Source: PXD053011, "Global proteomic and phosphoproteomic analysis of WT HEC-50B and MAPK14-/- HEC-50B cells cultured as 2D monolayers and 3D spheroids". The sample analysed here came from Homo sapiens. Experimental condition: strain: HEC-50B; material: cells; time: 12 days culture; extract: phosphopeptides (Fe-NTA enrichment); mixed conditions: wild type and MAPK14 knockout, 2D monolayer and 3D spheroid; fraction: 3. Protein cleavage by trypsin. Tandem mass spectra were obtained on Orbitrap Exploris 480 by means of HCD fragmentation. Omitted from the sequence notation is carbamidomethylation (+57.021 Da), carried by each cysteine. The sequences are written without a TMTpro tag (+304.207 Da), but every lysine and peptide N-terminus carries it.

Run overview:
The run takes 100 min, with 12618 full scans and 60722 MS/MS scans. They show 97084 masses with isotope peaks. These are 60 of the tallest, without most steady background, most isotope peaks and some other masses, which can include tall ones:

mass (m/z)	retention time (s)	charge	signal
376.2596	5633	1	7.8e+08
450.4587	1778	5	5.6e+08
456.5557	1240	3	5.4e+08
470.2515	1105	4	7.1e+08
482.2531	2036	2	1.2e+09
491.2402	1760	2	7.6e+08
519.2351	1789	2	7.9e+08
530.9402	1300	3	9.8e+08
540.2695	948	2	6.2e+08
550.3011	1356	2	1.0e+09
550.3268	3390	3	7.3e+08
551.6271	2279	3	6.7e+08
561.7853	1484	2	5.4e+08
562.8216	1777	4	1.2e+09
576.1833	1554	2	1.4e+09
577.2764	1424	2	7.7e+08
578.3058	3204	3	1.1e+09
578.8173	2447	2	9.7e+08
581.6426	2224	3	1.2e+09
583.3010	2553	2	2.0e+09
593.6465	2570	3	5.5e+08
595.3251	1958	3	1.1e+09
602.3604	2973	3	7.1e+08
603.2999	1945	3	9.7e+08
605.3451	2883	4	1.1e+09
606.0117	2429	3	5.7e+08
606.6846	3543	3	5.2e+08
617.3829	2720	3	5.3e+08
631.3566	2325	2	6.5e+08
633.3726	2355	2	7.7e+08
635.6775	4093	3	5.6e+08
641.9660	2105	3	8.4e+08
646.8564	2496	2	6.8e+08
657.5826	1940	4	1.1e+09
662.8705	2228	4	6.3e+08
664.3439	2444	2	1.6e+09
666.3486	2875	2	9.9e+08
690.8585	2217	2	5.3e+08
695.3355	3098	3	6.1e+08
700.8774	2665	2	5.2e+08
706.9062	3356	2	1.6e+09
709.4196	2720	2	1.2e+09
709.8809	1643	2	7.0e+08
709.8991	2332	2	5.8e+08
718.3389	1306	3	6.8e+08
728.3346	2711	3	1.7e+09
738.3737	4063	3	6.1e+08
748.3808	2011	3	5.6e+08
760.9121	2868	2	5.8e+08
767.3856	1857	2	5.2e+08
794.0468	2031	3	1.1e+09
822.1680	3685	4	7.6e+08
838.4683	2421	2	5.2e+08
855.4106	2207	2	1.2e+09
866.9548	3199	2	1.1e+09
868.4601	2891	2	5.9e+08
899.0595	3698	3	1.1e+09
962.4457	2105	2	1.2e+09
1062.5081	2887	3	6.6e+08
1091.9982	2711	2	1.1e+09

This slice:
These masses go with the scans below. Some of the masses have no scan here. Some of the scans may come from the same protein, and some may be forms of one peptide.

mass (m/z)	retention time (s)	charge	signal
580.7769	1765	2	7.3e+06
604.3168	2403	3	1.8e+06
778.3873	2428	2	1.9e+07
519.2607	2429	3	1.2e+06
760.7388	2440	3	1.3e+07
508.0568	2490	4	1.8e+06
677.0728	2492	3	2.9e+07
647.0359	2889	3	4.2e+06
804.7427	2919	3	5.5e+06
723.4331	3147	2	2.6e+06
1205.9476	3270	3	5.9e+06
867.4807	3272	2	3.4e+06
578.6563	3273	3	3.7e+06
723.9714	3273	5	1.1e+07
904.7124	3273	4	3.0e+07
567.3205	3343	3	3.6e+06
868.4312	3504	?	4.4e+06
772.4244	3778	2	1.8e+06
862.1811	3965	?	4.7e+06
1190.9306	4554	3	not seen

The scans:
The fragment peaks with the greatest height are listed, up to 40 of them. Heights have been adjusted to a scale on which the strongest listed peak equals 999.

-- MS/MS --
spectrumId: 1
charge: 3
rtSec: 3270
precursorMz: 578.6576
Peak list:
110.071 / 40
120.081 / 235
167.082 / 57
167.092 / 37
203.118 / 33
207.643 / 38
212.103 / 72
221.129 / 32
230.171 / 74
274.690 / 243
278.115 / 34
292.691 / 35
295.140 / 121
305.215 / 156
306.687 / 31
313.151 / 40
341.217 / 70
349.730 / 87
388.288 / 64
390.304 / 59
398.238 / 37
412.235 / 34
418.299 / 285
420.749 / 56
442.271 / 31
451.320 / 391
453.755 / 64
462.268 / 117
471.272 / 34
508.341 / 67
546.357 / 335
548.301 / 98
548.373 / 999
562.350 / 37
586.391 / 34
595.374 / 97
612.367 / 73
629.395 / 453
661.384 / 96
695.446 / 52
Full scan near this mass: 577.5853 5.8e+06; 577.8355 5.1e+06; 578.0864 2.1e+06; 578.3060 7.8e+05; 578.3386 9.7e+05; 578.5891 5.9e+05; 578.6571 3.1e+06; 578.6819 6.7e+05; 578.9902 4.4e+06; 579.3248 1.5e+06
Peak assignments: {"120.081": "F immonium", "212.103": "internal PN", "274.690": "y2^2+", "295.140": "internal PNT-H2O", "305.215": "intact tag", "313.151": "internal PNT", "390.304": "a1", "418.299": "b1", "451.320": "y1", "546.357": "b2", "548.373": "y2", "629.395": "b3-H3PO4", "695.446": "y3"}
Best match: LQT[Phospho]PNTFPK (90%)
Source protein: Nucleolar and coiled-body phosphoprotein 1 (NOLC1, Q14978)

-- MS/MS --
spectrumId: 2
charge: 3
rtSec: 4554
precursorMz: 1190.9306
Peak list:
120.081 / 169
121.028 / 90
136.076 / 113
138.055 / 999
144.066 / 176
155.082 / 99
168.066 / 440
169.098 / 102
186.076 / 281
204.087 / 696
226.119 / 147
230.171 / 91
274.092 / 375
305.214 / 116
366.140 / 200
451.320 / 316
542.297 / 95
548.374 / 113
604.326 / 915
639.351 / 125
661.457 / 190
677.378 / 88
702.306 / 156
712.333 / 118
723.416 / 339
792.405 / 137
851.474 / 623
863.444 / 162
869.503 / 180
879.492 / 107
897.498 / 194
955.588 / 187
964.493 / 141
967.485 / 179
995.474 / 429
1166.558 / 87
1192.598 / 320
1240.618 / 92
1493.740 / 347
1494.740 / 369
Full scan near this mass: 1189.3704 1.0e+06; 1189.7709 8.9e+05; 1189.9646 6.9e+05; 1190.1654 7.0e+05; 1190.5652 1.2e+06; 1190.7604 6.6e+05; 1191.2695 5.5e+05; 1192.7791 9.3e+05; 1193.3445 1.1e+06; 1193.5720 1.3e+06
Peak assignments: {"305.214": "intact tag", "451.320": "y1", "661.457": "y3", "677.378": "b4", "792.405": "b5", "863.444": "b6", "955.588": "y6-H3PO4", "964.493": "b7", "1166.558": "b9"}
Best match: SGEVDATSDQEESVAWALAPAVPQS[Phospho]PLK (90%)
Source protein: Holliday junction recognition protein (HJURP, Q8NCD3)

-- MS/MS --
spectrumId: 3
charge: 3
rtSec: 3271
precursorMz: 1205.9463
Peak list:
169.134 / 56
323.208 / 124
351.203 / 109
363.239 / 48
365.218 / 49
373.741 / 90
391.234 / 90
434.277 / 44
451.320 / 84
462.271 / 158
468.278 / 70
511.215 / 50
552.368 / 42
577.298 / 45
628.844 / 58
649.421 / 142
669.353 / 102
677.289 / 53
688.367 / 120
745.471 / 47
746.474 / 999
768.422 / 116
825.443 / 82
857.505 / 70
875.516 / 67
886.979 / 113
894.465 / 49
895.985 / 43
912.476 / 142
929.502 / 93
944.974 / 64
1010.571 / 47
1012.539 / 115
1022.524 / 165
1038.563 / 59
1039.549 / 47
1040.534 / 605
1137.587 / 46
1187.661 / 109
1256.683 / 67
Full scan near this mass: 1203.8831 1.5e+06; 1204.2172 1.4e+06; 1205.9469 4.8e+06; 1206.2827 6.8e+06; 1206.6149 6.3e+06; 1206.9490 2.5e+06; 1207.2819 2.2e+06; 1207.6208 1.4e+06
Peak assignments: {"351.203": "internal PGPV", "365.218": "internal PPVA", "373.741": "y4^2+", "391.234": "internal PPPV", "451.320": "y1", "462.271": "internal PPPVA", "468.278": "b1", "552.368": "y2", "577.298": "internal PEPGPV", "628.844": "y9-H3PO4^2+", "649.421": "y3", "669.353": "b4", "746.474": "y4", "768.422": "b5", "825.443": "b6", "857.505": "y5-H2O", "875.516": "y5", "894.465": "b7-H2O", "895.985": "y15-H3PO4^2+", "912.476": "b7", "944.974": "y15^2+", "1012.539": "a8", "1022.524": "b8-H2O", "1040.534": "b8", "1137.587": "b9", "1187.661": "y8", "1256.683": "y9-H3PO4"}
Best match: YGGSVGSQPPPVAPEPGPVPSS[Phospho]PSQEPPTK (95%)
Source protein: UBX domain-containing protein 1 (UBXN1, Q04323)

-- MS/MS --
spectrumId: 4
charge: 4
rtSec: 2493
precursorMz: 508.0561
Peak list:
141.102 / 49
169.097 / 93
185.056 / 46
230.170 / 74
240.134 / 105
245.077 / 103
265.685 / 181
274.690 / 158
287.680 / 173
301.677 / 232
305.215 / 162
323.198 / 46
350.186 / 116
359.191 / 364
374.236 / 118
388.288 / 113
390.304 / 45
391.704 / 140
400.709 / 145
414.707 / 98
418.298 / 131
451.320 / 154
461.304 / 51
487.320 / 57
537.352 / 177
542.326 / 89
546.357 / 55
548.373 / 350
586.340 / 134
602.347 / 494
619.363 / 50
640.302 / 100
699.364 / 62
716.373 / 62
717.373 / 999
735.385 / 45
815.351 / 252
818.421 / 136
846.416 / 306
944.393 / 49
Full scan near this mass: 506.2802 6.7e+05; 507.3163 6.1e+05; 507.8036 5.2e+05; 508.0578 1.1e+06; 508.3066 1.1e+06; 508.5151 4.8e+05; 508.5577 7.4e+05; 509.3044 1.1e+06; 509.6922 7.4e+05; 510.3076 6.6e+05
Peak assignments: {"274.690": "y2^2+", "305.215": "intact tag", "451.320": "y1", "537.352": "b5-H3PO4^2+", "542.326": "b3-H3PO4", "548.373": "y2", "586.340": "b5^2+", "640.302": "b3"}
Best match: S[Phospho]PAVKPAAAPK (90%)
Source protein: Nucleolar and coiled-body phosphoprotein 1 (NOLC1, Q14978)

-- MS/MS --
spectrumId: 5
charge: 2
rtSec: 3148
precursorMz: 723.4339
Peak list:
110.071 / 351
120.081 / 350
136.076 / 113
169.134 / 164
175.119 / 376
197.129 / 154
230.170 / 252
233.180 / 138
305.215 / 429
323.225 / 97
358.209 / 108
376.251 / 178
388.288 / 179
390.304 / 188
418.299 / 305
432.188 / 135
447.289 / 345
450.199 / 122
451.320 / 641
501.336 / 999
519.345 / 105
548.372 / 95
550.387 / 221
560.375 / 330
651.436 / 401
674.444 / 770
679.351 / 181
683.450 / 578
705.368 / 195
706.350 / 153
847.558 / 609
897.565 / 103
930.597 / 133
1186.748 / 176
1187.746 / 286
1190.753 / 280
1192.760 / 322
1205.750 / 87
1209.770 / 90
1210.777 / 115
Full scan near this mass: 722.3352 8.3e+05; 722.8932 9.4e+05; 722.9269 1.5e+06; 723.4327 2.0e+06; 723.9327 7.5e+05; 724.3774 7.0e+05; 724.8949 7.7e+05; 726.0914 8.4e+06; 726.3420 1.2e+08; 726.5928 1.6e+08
Peak assignments: {"169.134": "internal PV-CO", "197.129": "internal PV", "305.215": "intact tag", "390.304": "a1", "418.299": "b1", "451.320": "y1", "501.336": "b2-H3PO4", "550.387": "y2", "651.436": "y3", "674.444": "precursor-H3PO4^2+", "847.558": "y5", "897.565": "b6-H3PO4", "930.597": "y6-H3PO4"}
Best match: IT[Phospho]PVTVK (99%)
Source protein: Nucleolar and coiled-body phosphoprotein 1 (NOLC1, Q14978)

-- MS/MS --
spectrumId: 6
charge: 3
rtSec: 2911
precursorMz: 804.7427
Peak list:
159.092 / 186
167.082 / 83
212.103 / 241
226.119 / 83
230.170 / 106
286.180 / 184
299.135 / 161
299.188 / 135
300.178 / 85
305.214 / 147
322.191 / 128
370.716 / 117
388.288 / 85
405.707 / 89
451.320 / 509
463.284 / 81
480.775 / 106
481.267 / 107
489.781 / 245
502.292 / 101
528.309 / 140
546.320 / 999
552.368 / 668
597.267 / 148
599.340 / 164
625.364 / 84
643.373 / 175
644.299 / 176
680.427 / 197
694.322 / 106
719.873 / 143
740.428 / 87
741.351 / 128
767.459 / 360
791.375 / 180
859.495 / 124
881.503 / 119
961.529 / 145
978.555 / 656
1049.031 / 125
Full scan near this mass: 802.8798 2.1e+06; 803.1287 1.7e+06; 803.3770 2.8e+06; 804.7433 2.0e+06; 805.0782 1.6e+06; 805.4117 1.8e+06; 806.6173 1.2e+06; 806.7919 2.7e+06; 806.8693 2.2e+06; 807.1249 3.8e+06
Peak assignments: {"159.092": "W immonium", "212.103": "internal PN", "299.135": "internal PNS", "305.214": "intact tag", "451.320": "y1", "463.284": "b2", "480.775": "y6-H2O^2+", "481.267": "y6-NH3^2+", "489.781": "y6^2+", "546.320": "b3-H3PO4", "552.368": "y2", "597.267": "internal PPSWE", "643.373": "b4-H3PO4", "644.299": "b3", "680.427": "y3", "694.322": "internal PPPSWE", "740.428": "b5-H3PO4", "741.351": "b4", "767.459": "y4", "881.503": "y5", "961.529": "y6-NH3", "978.555": "y6"}
Best match: GTT[Phospho]PPPPSWEPNSQTK (98%)
Source protein: Serine/threonine-protein kinase LATS1 (LATS1, O95835)

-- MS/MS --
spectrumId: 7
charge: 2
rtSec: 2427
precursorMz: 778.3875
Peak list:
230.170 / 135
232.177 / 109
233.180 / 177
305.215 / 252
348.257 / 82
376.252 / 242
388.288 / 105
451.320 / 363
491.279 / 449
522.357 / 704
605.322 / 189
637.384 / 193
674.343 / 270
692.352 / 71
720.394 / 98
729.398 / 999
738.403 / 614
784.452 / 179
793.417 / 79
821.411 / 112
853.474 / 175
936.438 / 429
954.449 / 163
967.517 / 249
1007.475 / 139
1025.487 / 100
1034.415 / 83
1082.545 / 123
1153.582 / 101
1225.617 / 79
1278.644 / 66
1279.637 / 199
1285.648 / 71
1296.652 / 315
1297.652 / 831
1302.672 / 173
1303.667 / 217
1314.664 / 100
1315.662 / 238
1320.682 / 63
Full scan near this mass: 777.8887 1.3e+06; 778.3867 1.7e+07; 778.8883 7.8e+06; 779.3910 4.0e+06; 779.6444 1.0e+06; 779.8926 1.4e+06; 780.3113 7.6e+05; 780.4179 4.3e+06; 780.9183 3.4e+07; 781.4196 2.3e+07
Peak assignments: {"305.215": "intact tag", "348.257": "a1", "376.252": "b1", "451.320": "y1", "491.279": "b2", "522.357": "y2", "605.322": "b3", "637.384": "y3", "674.343": "b4-H3PO4", "729.398": "precursor-H3PO4^2+", "784.452": "y4", "821.411": "b5-H3PO4", "853.474": "y5-H3PO4", "936.438": "b6-H3PO4", "967.517": "y6-H3PO4", "1007.475": "b7-H3PO4", "1034.415": "b6", "1082.545": "y7-H3PO4"}
Best match: ADNS[Phospho]FDAK (99%)
Source protein: Nucleolar and coiled-body phosphoprotein 1 (NOLC1, Q14978)

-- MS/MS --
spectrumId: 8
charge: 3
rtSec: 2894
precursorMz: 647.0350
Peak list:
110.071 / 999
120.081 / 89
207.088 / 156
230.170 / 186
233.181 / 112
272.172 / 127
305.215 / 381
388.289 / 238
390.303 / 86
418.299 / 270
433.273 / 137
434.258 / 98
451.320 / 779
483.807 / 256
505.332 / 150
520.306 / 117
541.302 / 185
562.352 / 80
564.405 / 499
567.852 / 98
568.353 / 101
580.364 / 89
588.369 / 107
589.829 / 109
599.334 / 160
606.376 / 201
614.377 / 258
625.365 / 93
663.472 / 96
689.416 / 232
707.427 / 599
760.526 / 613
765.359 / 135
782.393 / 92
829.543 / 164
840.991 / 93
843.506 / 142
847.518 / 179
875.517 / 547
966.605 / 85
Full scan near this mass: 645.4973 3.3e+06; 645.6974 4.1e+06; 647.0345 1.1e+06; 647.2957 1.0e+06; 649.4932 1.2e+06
Peak assignments: {"110.071": "H immonium", "305.215": "intact tag", "390.303": "a1", "418.299": "b1", "451.320": "y1", "483.807": "y6-H3PO4^2+", "505.332": "b2", "541.302": "b8-H3PO4^2+", "564.405": "y2", "567.852": "y8-H3PO4^2+", "568.353": "y8-H3PO4^2+ M+1", "588.369": "b3-H2O", "589.829": "b9-H3PO4^2+", "606.376": "b3", "614.377": "precursor-H3PO4^3+", "663.472": "y3", "689.416": "b4-H2O", "707.427": "b4", "760.526": "y4", "829.543": "y5-H3PO4", "847.518": "a6", "875.517": "b6", "966.605": "y6-H3PO4"}
Best match: LSTTPAHS[Phospho]PVLK (99%)
Source protein: Angiomotin-like protein 1 (AMOTL1, Q8IY63)

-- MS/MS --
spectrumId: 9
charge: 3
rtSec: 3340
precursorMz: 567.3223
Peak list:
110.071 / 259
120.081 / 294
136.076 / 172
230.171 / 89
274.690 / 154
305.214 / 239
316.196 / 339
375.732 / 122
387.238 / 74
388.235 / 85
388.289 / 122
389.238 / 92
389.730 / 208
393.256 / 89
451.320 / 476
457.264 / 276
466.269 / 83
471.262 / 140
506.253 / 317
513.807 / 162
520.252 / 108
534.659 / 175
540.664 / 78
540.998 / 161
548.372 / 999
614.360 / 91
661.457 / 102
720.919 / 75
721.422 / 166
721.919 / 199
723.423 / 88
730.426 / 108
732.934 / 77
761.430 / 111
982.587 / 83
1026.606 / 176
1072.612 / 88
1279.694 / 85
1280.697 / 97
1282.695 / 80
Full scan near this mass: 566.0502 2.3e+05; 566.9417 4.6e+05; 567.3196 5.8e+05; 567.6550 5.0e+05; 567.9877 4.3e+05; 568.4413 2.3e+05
Peak assignments: {"120.081": "F immonium", "136.076": "Y immonium", "274.690": "y2^2+", "305.214": "intact tag", "316.196": "b3-H3PO4^2+", "389.730": "b4-H3PO4^2+", "451.320": "y1", "471.262": "b5-H3PO4^2+", "520.252": "b5^2+", "534.659": "precursor-H3PO4^3+", "548.372": "y2", "661.457": "y3"}
Best match: RTS[Phospho]FYLPK (80%); alternatively RT[Phospho]SFYLPK (20%)
Positional isomers that this scan does not fully resolve.
Source protein: Ras association domain-containing protein 1 (RASSF1, Q9NS23)

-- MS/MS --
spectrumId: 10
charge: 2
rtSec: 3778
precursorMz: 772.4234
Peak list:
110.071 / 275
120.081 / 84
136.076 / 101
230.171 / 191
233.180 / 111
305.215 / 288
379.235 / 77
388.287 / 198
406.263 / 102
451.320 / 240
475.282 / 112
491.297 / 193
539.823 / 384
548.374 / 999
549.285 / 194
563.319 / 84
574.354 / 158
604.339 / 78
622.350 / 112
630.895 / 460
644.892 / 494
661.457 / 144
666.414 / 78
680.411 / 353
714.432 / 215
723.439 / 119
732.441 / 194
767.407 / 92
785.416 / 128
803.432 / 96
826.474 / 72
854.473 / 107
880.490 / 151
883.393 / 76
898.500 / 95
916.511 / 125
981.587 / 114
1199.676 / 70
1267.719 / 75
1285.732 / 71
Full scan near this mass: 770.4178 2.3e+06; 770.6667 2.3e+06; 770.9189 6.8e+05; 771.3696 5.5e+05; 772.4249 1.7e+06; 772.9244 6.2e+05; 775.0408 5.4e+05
Peak assignments: {"120.081": "F immonium", "136.076": "Y immonium", "305.215": "intact tag", "406.263": "b1", "451.320": "y1", "475.282": "b2-H3PO4", "548.374": "y2", "622.350": "b3-H3PO4", "661.457": "y3", "723.439": "precursor-H3PO4^2+", "785.416": "b4-H3PO4", "883.393": "b4", "898.500": "b5-H3PO4"}
Best match: TS[Phospho]FYLPK (98%)
Source protein: Ras association domain-containing protein 1 (RASSF1, Q9NS23)

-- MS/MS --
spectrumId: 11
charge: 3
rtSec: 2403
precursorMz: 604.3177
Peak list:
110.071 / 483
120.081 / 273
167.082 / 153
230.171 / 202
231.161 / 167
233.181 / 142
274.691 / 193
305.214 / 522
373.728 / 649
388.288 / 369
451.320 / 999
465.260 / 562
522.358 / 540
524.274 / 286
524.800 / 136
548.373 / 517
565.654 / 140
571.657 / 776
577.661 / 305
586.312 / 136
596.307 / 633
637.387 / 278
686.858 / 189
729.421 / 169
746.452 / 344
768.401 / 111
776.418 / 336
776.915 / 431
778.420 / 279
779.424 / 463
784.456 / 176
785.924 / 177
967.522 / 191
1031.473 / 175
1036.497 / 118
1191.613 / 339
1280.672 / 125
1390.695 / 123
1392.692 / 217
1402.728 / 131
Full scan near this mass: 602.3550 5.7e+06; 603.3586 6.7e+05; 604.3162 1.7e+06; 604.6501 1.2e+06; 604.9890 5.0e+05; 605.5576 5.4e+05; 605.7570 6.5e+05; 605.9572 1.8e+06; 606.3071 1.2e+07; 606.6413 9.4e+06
Relative to scan 7, this peptide measures about 255.17 Da heavier. Shared peaks include that scan's y1, y2, y3 and y4. Shifted by that mass: scan 7's b2 to 746.452 (b4 here).
Peak assignments: {"120.081": "F immonium", "231.161": "b1^2+", "305.214": "intact tag", "373.728": "b4^2+", "451.320": "y1", "465.260": "b6-H3PO4^2+", "522.358": "y2", "571.657": "precursor-H3PO4^3+", "596.307": "b8-H3PO4^2+", "637.387": "y3", "729.421": "b4-NH3", "746.452": "b4", "784.456": "y4", "967.522": "y6-H3PO4", "1191.613": "b8-H3PO4"}
Best match: RVADNS[Phospho]FDAK (99%)
Source protein: Nucleolar and coiled-body phosphoprotein 1 (NOLC1, Q14978)

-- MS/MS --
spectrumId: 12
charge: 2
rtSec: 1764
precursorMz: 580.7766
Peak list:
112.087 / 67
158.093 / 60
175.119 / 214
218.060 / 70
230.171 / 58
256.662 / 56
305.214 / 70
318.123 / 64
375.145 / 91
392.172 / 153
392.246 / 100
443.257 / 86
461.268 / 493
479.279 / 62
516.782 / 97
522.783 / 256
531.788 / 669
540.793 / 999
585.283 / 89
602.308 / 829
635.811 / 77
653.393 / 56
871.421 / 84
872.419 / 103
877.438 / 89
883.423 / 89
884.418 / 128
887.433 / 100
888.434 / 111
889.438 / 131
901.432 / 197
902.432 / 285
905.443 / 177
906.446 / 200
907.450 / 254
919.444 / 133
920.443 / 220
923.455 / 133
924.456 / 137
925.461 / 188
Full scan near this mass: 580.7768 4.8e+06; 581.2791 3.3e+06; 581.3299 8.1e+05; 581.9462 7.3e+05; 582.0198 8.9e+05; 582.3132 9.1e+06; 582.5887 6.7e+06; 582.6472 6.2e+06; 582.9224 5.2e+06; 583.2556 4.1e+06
Peak assignments: {"112.087": "R-NH3 immonium", "158.093": "y1-NH3", "175.119": "y1", "305.214": "intact tag", "318.123": "y2-NH3", "375.145": "y3-NH3", "392.172": "y3", "392.246": "b1", "461.268": "b2-H3PO4", "531.788": "precursor-H3PO4^2+", "585.283": "y5-NH3", "602.308": "y5"}
Best match: SS[Phospho]PLGCR (98%)
Source protein: Holliday junction recognition protein (HJURP, Q8NCD3)

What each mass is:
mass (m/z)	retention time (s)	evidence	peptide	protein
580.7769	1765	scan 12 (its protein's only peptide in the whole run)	SS[Phospho]PLGCR	HJURP (rests on one peptide)
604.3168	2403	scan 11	RVADNS[Phospho]FDAK	NOLC1
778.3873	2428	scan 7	ADNS[Phospho]FDAK	NOLC1
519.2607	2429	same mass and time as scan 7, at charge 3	ADNS[Phospho]FDAK	NOLC1
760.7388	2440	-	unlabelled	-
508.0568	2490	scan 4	S[Phospho]PAVKPAAAPK	NOLC1
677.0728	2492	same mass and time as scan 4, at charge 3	S[Phospho]PAVKPAAAPK	NOLC1
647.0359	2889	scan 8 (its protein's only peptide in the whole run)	LSTTPAHS[Phospho]PVLK	AMOTL1 (rests on one peptide)
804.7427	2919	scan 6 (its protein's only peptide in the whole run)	GTT[Phospho]PPPPSWEPNSQTK	LATS1 (rests on one peptide)
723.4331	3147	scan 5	IT[Phospho]PVTVK	NOLC1
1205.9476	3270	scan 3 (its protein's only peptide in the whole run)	YGGSVGSQPPPVAPEPGPVPSS[Phospho]PSQEPPTK	UBXN1 (rests on one peptide)
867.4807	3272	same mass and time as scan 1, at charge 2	LQT[Phospho]PNTFPK	NOLC1
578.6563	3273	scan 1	LQT[Phospho]PNTFPK	NOLC1
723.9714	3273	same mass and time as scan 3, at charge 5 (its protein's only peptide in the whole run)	YGGSVGSQPPPVAPEPGPVPSS[Phospho]PSQEPPTK	UBXN1 (rests on one peptide)
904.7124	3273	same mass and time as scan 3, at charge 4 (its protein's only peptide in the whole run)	YGGSVGSQPPPVAPEPGPVPSS[Phospho]PSQEPPTK	UBXN1 (rests on one peptide)
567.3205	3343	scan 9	RTS[Phospho]FYLPK (site uncertain)	RASSF1
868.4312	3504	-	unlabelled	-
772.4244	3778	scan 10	TS[Phospho]FYLPK	RASSF1
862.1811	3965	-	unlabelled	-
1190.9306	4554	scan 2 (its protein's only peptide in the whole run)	SGEVDATSDQEESVAWALAPAVPQS[Phospho]PLK	HJURP (rests on one peptide)

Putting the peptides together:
- Scans 1, 4, 5, 7 and 11: 5 peptides of Nucleolar and coiled-body phosphoprotein 1 (NOLC1, Q14978). These scans cover residues 187-193, 397-407, 605-613 and 638-647 of its 699 residues.
- Scans 2 and 12: 2 peptides of Holliday junction recognition protein (HJURP, Q8NCD3). These scans cover residues 116-143 and 641-647 of its 748 residues.
- Scans 9 and 10: 2 peptides of Ras association domain-containing protein 1 (RASSF1, Q9NS23). These scans cover residues 205-212 of its 344 residues.